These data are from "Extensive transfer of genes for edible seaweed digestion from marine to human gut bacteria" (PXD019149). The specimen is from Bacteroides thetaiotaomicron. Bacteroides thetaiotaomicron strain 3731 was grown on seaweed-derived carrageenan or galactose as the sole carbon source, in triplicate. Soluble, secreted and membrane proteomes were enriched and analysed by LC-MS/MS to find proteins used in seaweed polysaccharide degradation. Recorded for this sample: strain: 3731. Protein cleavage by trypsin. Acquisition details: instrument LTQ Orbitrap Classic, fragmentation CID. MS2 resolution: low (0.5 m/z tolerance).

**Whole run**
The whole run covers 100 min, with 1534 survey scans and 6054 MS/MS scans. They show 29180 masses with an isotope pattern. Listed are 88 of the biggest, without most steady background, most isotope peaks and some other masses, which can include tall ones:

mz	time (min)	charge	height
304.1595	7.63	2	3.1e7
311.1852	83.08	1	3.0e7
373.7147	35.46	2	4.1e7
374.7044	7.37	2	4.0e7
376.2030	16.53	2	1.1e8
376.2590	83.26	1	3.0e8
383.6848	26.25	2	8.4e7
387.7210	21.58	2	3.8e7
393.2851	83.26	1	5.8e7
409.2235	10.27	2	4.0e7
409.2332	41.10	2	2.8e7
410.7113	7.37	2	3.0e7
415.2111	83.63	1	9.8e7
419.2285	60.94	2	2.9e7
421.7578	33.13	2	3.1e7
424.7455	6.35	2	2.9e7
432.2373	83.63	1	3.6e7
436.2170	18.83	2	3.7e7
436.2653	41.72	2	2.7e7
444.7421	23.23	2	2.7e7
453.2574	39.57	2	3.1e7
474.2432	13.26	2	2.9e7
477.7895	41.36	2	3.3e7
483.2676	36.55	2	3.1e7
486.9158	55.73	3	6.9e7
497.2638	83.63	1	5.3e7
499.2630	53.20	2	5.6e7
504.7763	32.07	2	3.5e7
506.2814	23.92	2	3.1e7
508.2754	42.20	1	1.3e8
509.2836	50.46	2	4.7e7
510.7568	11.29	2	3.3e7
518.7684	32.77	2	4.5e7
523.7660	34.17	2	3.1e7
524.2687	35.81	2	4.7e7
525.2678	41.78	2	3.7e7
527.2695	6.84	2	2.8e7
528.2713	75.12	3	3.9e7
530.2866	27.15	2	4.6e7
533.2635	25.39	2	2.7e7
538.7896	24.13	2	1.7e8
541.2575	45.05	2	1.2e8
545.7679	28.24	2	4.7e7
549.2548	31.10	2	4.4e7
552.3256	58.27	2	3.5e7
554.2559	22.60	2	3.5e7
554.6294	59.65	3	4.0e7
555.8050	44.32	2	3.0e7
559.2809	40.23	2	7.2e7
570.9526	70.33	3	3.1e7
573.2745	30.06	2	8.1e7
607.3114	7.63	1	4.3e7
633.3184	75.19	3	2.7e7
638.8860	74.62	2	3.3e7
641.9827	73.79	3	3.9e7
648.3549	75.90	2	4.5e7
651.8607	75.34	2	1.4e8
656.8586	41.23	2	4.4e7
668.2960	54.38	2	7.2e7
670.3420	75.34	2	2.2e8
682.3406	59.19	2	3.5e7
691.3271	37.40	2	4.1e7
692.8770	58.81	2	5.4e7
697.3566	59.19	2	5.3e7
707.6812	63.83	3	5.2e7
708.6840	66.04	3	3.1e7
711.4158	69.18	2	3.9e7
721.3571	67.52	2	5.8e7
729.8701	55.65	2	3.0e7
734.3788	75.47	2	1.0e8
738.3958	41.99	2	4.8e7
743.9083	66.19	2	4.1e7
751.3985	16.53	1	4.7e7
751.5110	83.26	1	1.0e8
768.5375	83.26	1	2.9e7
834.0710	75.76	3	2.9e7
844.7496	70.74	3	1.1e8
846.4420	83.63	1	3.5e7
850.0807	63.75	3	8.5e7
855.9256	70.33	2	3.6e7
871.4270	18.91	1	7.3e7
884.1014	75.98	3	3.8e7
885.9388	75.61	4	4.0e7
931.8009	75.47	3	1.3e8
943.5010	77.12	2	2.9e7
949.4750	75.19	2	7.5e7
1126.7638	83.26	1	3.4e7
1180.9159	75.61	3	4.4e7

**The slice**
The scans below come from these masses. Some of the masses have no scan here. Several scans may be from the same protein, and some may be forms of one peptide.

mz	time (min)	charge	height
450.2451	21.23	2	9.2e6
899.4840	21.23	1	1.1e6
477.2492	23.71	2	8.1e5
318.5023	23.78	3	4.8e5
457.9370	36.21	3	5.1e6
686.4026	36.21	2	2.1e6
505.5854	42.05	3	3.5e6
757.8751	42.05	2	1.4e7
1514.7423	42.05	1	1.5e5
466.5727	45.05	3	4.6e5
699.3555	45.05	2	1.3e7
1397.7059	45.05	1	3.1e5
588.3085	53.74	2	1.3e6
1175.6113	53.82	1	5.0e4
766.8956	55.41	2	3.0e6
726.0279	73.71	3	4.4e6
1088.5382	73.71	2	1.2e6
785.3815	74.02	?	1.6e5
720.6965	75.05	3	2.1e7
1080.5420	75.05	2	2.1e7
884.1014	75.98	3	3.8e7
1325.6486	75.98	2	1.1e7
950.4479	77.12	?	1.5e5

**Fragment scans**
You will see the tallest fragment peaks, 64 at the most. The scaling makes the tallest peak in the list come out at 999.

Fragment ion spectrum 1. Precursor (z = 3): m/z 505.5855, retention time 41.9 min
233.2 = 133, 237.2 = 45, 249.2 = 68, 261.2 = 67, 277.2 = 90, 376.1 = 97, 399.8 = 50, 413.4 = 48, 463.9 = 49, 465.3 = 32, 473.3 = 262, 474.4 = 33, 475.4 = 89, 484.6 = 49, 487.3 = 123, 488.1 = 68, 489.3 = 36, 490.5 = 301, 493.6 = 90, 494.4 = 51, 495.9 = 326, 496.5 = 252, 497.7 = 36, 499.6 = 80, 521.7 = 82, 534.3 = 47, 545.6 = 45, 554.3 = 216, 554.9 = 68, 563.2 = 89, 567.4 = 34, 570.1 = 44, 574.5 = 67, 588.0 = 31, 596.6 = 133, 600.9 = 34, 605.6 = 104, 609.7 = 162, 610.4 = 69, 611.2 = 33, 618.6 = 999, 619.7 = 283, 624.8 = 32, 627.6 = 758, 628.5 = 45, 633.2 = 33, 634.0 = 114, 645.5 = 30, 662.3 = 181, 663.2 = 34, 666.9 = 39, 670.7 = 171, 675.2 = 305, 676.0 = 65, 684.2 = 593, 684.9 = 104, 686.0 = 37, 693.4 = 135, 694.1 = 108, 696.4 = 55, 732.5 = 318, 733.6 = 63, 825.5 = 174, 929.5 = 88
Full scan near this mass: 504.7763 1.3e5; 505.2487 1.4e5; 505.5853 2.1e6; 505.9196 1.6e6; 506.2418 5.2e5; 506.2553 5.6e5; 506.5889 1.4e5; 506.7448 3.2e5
Ion assignments: 376.1: y(3); 473.3: y(4); 493.6: y(9)++; 929.5: b(9); 465.3: b(9)++; 521.7: b(10)++; 670.7: b(13)++; 474.4: y(4) isotope
Best hit: VDANESIAEIPSNR (confidence 0.90)
From: Bacterodales T6SS protein TssB (ERS852511_03992, A0A174SYS8)

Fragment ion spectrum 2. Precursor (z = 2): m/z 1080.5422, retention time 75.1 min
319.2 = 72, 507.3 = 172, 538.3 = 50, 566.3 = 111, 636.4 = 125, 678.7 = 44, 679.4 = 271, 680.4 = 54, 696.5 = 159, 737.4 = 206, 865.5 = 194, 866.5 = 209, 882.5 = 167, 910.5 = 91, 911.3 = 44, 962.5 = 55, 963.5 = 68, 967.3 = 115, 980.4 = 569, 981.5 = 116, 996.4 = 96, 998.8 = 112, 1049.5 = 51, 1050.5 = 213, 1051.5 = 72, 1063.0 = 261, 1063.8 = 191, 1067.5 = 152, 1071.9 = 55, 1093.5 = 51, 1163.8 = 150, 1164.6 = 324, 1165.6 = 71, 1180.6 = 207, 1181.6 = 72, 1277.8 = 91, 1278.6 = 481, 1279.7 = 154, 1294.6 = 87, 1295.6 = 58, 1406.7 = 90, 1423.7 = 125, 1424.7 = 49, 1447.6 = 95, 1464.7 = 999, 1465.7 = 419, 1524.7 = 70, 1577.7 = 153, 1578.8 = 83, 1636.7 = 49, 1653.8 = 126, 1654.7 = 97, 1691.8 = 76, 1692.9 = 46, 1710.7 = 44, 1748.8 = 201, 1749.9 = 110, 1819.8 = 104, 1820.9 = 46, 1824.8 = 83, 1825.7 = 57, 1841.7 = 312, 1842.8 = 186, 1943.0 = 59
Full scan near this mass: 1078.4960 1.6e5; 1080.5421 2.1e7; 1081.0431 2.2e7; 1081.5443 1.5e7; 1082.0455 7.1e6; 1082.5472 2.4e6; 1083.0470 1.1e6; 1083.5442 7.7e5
Ion assignments: 319.2: y(3); 507.3: y(5); 636.4: y(6); 737.4: y(7); 866.5: y(8); 980.4: y(9); 1093.5: y(10); 1164.6: y(11); 1278.6: y(12); 1464.7: y(13); 1577.7: y(14); 1691.8: y(15); 1748.8: y(16); 1819.8: y(17); 910.5: y(17)++; 967.3: y(18)++; 696.5: b(8); 882.5: b(9); 996.4: b(10); 1067.5: b(11); 1180.6: b(12); 1294.6: b(13); 1423.7: b(14); 1524.7: b(15); 1653.8: b(16); 1710.7: b(17); 1841.7: b(18); 1943.0: b(19); 962.5: y(9)-H2O; 963.5: y(9)-NH3; 538.3: y(10)-H2O++; 1447.6: y(13)-NH3; 566.3: b(7)-NH3; 679.4: b(8)-NH3; 865.5: b(9)-NH3; 1049.5: b(11)-H2O; 1050.5: b(11)-NH3; 1277.8: b(13)-NH3; 1406.7: b(14)-NH3; 1636.7: b(16)-NH3; 1824.8: b(18)-NH3; 680.4: b(8)-NH3 isotope; 981.5: y(9) isotope; 1051.5: b(11)-NH3 isotope; 1165.6: y(11) isotope; 1181.6: b(12) isotope; 1279.7: y(12) isotope; 1295.6: b(13) isotope; 1424.7: b(14) isotope; 1465.7: y(13) isotope; 1578.8: y(14) isotope; 1654.7: b(16) isotope; 1749.9: y(16) isotope; 1820.9: y(17) isotope; 1825.7: b(18)-NH3 isotope; 1842.8: b(18) isotope
Best hit: AGVIAGNIWNALNETEGMTAK (confidence 0.99)
From: Protein of uncharacterized function (DUF2582) (BatF92_24070, A0A0P0FEN1)

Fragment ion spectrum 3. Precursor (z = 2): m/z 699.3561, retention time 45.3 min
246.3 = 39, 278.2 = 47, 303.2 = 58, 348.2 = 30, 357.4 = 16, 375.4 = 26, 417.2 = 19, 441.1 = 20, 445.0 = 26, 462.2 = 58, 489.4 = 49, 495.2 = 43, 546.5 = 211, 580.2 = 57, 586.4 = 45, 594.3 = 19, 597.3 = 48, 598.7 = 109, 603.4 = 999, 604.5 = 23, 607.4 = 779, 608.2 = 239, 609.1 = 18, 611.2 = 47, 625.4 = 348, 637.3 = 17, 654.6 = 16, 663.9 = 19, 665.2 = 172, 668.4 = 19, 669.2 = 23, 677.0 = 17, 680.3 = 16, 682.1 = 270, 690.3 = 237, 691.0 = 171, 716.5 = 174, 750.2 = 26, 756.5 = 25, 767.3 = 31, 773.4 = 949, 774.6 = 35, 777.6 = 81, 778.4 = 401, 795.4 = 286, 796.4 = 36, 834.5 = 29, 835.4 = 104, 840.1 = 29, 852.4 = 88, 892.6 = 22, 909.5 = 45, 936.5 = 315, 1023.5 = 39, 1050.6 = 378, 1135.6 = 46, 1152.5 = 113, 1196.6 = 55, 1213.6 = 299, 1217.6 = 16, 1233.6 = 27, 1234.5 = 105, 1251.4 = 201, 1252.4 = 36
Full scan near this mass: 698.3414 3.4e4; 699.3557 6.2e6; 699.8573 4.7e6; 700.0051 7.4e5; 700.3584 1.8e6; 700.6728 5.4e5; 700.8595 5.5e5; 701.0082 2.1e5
Ion assignments: 246.3: y(2); 375.4: y(3); 489.4: y(4); 546.5: y(5); 603.4: y(6); 716.5: y(7); 773.4: y(8); 936.5: y(9); 1050.6: y(10); 1213.6: y(11); 348.2: b(3); 462.2: b(4); 625.4: b(5); 795.4: b(7); 852.4: b(8); 909.5: b(9); 1023.5: b(10); 1152.5: b(11); 1251.4: b(12); 586.4: y(6)-NH3; 756.5: y(8)-NH3; 1196.6: y(11)-NH3; 665.2: b(6)-NH3; 778.4: b(7)-NH3; 834.5: b(8)-H2O; 835.4: b(8)-NH3; 892.6: b(9)-NH3; 1135.6: b(11)-NH3; 1233.6: b(12)-H2O; 1234.5: b(12)-NH3; 597.3: a(5); 767.3: a(7); 607.4: y(11)++ or b(5)-H2O; 690.3: prec-H2O++; 604.5: y(6) isotope; 774.6: y(8) isotope; 796.4: b(7) isotope; 1252.4: b(12) isotope
Best hit: AIYNYGIGGNEVK (confidence 0.99)
From: Bacterodales T6SS protein TssB (ERS852511_03992, A0A174SYS8)

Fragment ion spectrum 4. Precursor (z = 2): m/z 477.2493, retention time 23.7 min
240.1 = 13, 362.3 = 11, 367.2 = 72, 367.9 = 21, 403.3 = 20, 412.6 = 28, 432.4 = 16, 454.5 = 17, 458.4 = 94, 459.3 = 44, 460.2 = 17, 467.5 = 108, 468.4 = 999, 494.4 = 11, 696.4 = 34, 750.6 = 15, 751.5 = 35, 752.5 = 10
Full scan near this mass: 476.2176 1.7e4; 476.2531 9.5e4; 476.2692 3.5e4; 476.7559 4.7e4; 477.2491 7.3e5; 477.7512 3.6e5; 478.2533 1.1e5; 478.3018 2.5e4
Ion assignments: 696.4: y(6); 468.4: prec-H2O++
Best hit: EKSDFLSK (confidence 0.90)
From: Bacterodales T6SS protein TssB (ERS852511_03992, A0A174SYS8)

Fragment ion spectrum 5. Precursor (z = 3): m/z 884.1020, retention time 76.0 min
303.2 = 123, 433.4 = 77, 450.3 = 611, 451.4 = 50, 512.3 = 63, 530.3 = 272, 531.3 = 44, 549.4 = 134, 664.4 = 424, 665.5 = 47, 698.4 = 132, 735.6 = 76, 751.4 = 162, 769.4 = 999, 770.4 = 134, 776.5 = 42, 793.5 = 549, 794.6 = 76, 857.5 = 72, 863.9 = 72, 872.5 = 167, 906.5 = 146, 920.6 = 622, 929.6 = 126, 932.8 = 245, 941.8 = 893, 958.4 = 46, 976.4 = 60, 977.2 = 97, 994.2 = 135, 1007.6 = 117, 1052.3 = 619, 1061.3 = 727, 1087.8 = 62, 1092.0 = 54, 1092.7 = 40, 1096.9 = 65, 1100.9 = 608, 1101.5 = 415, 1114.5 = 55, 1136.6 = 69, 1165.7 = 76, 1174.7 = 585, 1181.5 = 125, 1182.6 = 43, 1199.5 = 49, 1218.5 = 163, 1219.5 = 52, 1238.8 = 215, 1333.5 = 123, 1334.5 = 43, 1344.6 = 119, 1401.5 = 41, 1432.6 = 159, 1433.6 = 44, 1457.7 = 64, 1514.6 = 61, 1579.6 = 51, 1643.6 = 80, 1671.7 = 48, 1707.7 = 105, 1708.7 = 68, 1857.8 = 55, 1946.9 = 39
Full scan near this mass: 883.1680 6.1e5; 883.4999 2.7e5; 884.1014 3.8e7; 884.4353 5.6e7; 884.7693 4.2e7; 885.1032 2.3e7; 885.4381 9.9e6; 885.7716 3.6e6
Ion assignments: 303.2: y(2); 450.3: y(3); 549.4: y(4); 664.4: y(5); 793.5: y(6); 906.5: y(7); 1007.6: y(8); 1136.6: y(9); 735.6: y(12)++; 941.8: y(16)++; 977.2: y(17)++; 1061.3: y(19)++; 1096.9: y(20)++; 1218.5: y(22)++; 530.3: b(5); 698.4: b(7); 769.4: b(8); 1181.5: b(12); 1344.6: b(13); 929.6: b(18)++; 994.2: b(19)++; 1100.9: b(21)++; 1174.7: b(22)++; 1238.8: b(23)++; 932.8: y(16)-H2O++; 1087.8: y(20)-H2O++; 512.3: b(5)-H2O; 751.4: b(8)-H2O; 863.9: b(17)-H2O++; 920.6: b(18)-H2O++; 1092.0: b(21)-H2O++; 1165.7: b(22)-H2O++; 451.4: y(3) isotope; 665.5: y(5) isotope; 770.4: b(8) isotope; 794.6: y(6) isotope; 1182.6: b(12) isotope
Best hit: LTDEAPAAPESVYGLETIEDVFQR (confidence 0.99)
From: Bacterodales T6SS protein TssB (ERS852511_03992, A0A174SYS8)

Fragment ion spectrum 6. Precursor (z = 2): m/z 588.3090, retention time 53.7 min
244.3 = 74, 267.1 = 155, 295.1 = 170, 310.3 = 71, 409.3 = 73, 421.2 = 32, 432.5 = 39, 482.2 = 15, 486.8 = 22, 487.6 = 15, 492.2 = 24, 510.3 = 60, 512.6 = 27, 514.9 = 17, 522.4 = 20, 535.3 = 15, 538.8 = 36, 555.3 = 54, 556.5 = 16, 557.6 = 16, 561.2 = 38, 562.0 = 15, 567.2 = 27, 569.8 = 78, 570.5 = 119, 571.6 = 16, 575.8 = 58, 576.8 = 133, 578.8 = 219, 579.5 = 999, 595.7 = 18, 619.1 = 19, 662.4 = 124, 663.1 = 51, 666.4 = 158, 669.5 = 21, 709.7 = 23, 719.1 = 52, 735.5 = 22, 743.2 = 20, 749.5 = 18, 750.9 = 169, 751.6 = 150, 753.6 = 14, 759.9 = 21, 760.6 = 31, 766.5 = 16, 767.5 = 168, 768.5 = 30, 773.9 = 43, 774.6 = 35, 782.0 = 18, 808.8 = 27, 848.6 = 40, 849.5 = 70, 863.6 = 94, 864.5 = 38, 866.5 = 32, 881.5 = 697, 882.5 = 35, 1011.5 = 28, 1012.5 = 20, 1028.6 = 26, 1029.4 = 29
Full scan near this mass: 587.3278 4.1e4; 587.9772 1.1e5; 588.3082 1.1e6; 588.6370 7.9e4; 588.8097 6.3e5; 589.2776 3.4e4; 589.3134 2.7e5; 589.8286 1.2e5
Ion assignments: 310.3: y(2); 522.4: y(4); 666.4: y(6); 881.5: y(8); 1028.6: y(9); 295.1: b(2); 510.3: b(4); 866.5: b(8); 1029.4: b(9); 863.6: y(8)-H2O; 492.2: b(4)-H2O; 848.6: b(8)-H2O; 849.5: b(8)-NH3; 267.1: a(2); 767.5: y(7) or b(7); 882.5: y(8) isotope
Best hit: FFNTSGLVYK (confidence 0.99)
From: ArsC family transcriptional regulator (spxA, A0A139JYX6)

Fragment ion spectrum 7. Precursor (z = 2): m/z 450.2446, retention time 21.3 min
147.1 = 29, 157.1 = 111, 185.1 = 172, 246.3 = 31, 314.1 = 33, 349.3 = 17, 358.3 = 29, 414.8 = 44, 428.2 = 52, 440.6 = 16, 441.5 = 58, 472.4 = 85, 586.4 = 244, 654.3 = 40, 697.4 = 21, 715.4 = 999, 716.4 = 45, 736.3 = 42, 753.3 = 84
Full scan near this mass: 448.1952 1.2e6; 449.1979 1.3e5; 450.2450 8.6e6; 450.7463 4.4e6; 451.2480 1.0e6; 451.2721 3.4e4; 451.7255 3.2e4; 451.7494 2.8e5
Ion assignments: 147.1: y(1); 246.3: y(2); 472.4: y(4); 586.4: y(5); 715.4: y(6); 414.8: y(7)++; 185.1: b(2); 314.1: b(3); 428.2: b(4); 654.3: b(6); 753.3: b(7); 697.4: y(6)-H2O; 736.3: b(7)-NH3; 157.1: a(2); 716.4: y(6) isotope
Best hit: ALENPEVK (confidence 0.99)
From: Bacterodales T6SS protein TssB (ERS852511_03992, A0A174SYS8)

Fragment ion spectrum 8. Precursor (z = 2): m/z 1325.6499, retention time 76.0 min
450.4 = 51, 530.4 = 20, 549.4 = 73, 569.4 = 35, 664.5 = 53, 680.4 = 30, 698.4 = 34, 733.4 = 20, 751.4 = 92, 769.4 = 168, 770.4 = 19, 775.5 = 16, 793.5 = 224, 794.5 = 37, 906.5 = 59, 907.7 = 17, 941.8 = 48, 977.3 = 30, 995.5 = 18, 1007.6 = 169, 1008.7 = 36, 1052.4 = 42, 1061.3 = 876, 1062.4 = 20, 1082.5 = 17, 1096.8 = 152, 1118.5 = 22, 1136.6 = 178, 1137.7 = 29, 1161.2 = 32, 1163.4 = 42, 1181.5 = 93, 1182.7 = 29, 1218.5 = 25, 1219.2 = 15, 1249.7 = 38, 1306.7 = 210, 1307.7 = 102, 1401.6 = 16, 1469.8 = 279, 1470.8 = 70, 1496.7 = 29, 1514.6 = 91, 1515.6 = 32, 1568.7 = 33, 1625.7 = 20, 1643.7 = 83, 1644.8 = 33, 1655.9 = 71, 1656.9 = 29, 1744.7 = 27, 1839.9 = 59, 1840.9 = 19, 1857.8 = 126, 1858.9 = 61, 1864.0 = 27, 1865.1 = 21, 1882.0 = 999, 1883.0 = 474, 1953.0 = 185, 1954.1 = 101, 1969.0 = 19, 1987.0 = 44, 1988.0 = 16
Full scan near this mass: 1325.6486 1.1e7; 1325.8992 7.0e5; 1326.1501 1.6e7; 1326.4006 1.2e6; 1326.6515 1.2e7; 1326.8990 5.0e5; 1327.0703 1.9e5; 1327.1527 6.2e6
Same neutral mass as scan 5, in a different charge state and at about the same time. The peaks in common include that scan's y(6), y(7), y(8), y(9), y(16)++, y(17)++, y(19)++ and y(20)++.
Ion assignments: 450.4: y(3); 549.4: y(4); 664.5: y(5); 793.5: y(6); 906.5: y(7); 1007.6: y(8); 1136.6: y(9); 1249.7: y(10); 1306.7: y(11); 1469.8: y(12); 1568.7: y(13); 1655.9: y(14); 1882.0: y(16); 941.8: y(16)++; 1953.0: y(17); 977.3: y(17)++; 1061.3: y(19)++; 1096.8: y(20)++; 1161.2: y(21)++; 530.4: b(5); 698.4: b(7); 769.4: b(8); 995.5: b(10); 1082.5: b(11); 1181.5: b(12); 1514.6: b(15); 1643.7: b(16); 1857.8: b(18); 1987.0: b(19); 1118.5: y(9)-H2O; 1864.0: y(16)-H2O; 680.4: b(7)-H2O; 751.4: b(8)-H2O; 1496.7: b(15)-H2O; 1839.9: b(18)-H2O; 1969.0: b(19)-H2O; 770.4: b(8) isotope; 794.5: y(6) isotope; 907.7: y(7) isotope; 1008.7: y(8) isotope; 1137.7: y(9) isotope; 1182.7: b(12) isotope; 1307.7: y(11) isotope; 1470.8: y(12) isotope; 1515.6: b(15) isotope; 1644.8: b(16) isotope; 1656.9: y(14) isotope; 1858.9: b(18) isotope; 1865.1: y(16)-H2O isotope; 1883.0: y(16) isotope; 1954.1: y(17) isotope; 1988.0: b(19) isotope
Best hit: LTDEAPAAPESVYGLETIEDVFQR (confidence 0.99)
From: Bacterodales T6SS protein TssB (ERS852511_03992, A0A174SYS8)

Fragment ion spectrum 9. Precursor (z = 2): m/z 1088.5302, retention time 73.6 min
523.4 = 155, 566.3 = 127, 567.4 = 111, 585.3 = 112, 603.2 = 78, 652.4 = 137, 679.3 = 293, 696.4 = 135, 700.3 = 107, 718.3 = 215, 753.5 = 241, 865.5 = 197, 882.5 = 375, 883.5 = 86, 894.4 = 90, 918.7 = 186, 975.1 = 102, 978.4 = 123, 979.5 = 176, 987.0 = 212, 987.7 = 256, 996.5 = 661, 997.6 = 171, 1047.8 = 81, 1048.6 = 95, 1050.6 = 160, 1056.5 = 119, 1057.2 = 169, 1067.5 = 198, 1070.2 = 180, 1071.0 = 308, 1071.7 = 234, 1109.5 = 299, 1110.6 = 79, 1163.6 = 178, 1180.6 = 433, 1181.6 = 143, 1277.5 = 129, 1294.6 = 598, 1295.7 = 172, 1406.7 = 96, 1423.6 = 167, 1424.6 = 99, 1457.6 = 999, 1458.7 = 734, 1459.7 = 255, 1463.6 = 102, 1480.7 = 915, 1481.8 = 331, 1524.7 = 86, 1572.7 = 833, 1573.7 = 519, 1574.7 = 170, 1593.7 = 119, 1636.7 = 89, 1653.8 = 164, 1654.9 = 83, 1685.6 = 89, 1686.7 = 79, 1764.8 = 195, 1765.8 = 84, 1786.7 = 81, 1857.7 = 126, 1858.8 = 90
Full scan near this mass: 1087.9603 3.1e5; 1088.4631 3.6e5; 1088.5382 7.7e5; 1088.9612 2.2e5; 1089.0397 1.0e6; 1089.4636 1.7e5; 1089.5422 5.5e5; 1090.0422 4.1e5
Relative to scan 2, this peptide measures about 15.98 Da heavier. Recurring here: that scan's b(8), b(11), b(14), b(15) and b(16). Moved by the same mass: scan 2's y(5) to 523.4, y(6) to 652.4, y(7) to 753.5, y(9) to 996.5, y(10) to 1109.5.
Ion assignments: 523.4: y(5); 652.4: y(6); 753.5: y(7); 996.5: y(9); 1109.5: y(10); 1294.6: y(12); 1480.7: y(13); 1593.7: y(14); 1764.8: y(16); 918.7: y(17)++; 975.1: y(18)++; 696.4: b(8); 1067.5: b(11); 1423.6: b(14); 1524.7: b(15); 1653.8: b(16); 978.4: y(9)-H2O; 1277.5: y(12)-NH3; 1463.6: y(13)-NH3; 566.3: b(7)-NH3; 679.3: b(8)-NH3; 865.5: b(9)-NH3; 1163.6: b(12)-NH3; 1406.7: b(14)-NH3; 1636.7: b(16)-NH3; 882.5: b(9) or y(8); 979.5: b(10)-NH3 or y(9)-NH3; 1180.6: y(11) or b(12); 997.6: y(9) isotope; 1110.6: y(10) isotope; 1295.7: y(12) isotope; 1424.6: b(14) isotope; 1481.8: y(13) isotope; 1654.9: b(16) isotope; 1765.8: y(16) isotope
Best hit: AGVIAGNIWNALNETEGM[Oxidation]TAK (confidence 0.90)
From: Protein of uncharacterized function (DUF2582) (BatF92_24070, A0A0P0FEN1)

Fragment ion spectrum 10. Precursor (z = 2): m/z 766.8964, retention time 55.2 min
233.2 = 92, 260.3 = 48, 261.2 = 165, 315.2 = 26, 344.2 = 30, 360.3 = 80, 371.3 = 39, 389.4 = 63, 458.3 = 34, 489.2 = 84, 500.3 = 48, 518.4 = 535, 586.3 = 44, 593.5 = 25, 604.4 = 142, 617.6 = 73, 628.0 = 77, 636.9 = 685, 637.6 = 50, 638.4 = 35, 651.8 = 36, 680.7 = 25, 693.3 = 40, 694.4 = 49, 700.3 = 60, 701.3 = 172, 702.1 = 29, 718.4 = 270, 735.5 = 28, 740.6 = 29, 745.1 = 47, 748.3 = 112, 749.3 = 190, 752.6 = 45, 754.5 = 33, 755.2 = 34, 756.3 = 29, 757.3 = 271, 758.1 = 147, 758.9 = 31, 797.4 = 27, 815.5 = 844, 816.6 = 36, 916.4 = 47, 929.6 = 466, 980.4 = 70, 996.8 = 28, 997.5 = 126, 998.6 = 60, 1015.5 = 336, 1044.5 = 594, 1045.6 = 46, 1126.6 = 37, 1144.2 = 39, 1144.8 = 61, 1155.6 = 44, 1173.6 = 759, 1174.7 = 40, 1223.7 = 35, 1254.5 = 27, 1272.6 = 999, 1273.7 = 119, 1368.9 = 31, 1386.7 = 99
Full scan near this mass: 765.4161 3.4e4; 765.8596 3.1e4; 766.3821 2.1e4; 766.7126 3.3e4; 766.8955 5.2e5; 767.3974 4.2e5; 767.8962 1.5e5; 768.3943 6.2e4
Ion assignments: 260.3: y(2); 389.4: y(3); 518.4: y(4); 815.5: y(7); 929.6: y(8); 1044.5: y(9); 1173.6: y(10); 1272.6: y(11); 636.9: y(11)++; 261.2: b(2); 360.3: b(3); 489.2: b(4); 604.4: b(5); 916.4: b(8); 1015.5: b(9); 1273.7: b(11); 1386.7: b(12); 371.3: y(3)-H2O; 500.3: y(4)-H2O; 1155.6: y(10)-H2O; 586.3: b(5)-H2O; 701.3: b(6)-NH3; 997.5: b(9)-H2O; 1126.6: b(10)-H2O; 233.2: a(2); 718.4: b(6) or y(6); 702.1: b(6)-NH3 isotope; 816.6: y(7) isotope; 1045.6: y(9) isotope; 1174.7: y(10) isotope
Best hit: FIVEDNPTVEELK (confidence 0.99)
From: ArsC family transcriptional regulator (spxA, A0A139JYX6)

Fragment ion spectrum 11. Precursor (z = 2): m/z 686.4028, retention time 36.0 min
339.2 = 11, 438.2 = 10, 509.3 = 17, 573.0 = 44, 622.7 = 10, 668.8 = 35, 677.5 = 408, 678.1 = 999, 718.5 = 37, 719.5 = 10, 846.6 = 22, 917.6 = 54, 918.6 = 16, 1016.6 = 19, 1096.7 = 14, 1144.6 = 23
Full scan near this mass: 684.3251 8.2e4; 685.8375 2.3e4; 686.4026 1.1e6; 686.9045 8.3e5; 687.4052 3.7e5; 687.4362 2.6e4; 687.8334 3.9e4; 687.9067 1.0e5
Ion assignments: 718.5: y(6); 846.6: y(7); 917.6: y(8); 1016.6: y(9); 1144.6: y(11); 573.0: y(11)++; 1096.7: b(11); 339.2: b(4)-NH3; 677.5: prec-H2O++; 719.5: y(6) isotope; 918.6: y(8) isotope
Best hit: QVGAVAKPVFVEK (confidence 0.99)
From: Thioredoxin (BT_2229, Q8A5L0)

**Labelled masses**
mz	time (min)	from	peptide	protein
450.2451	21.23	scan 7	ALENPEVK	Bacterodales T6SS protein TssB (A0A174SYS8)
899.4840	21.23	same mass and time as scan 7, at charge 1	ALENPEVK	Bacterodales T6SS protein TssB (A0A174SYS8)
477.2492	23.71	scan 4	EKSDFLSK	Bacterodales T6SS protein TssB (A0A174SYS8)
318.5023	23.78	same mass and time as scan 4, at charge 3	EKSDFLSK	Bacterodales T6SS protein TssB (A0A174SYS8)
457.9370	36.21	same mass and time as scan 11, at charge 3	QVGAVAKPVFVEK	Thioredoxin (Q8A5L0)
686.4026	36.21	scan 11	QVGAVAKPVFVEK	Thioredoxin (Q8A5L0)
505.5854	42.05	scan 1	VDANESIAEIPSNR	Bacterodales T6SS protein TssB (A0A174SYS8)
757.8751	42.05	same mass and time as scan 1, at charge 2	VDANESIAEIPSNR	Bacterodales T6SS protein TssB (A0A174SYS8)
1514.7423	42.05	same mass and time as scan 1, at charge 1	VDANESIAEIPSNR	Bacterodales T6SS protein TssB (A0A174SYS8)
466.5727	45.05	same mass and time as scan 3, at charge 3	AIYNYGIGGNEVK	Bacterodales T6SS protein TssB (A0A174SYS8)
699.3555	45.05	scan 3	AIYNYGIGGNEVK	Bacterodales T6SS protein TssB (A0A174SYS8)
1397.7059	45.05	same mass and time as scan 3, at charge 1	AIYNYGIGGNEVK	Bacterodales T6SS protein TssB (A0A174SYS8)
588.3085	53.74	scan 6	FFNTSGLVYK	spxA
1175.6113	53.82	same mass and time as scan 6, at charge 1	FFNTSGLVYK	spxA
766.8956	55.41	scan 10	FIVEDNPTVEELK	spxA
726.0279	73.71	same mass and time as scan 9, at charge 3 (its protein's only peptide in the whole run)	AGVIAGNIWNALNETEGM[Oxidation]TAK	Protein of uncharacterized function (DUF2582) (A0A0P0FEN1) (rests on one peptide)
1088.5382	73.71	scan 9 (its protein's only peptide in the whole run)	AGVIAGNIWNALNETEGM[Oxidation]TAK	Protein of uncharacterized function (DUF2582) (A0A0P0FEN1) (rests on one peptide)
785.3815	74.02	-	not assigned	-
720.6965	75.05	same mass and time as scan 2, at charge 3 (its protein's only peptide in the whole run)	AGVIAGNIWNALNETEGMTAK	Protein of uncharacterized function (DUF2582) (A0A0P0FEN1) (rests on one peptide)
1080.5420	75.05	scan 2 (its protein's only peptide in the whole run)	AGVIAGNIWNALNETEGMTAK	Protein of uncharacterized function (DUF2582) (A0A0P0FEN1) (rests on one peptide)
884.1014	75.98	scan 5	LTDEAPAAPESVYGLETIEDVFQR	Bacterodales T6SS protein TssB (A0A174SYS8)
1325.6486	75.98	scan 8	LTDEAPAAPESVYGLETIEDVFQR	Bacterodales T6SS protein TssB (A0A174SYS8)
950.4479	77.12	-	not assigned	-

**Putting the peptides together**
- Scans 1, 3, 4, 5, 7 and 8: 5 peptides of Bacterodales T6SS protein TssB (ERS852511_03992, A0A174SYS8). These scans cover residues 2-28, 35-58, 94-101 and 125-132 of its 155 residues.
- Scans 6 and 10: 2 peptides of ArsC family transcriptional regulator (spxA, A0A139JYX6). These scans cover residues 32-44 and 57-66 of its 117 residues.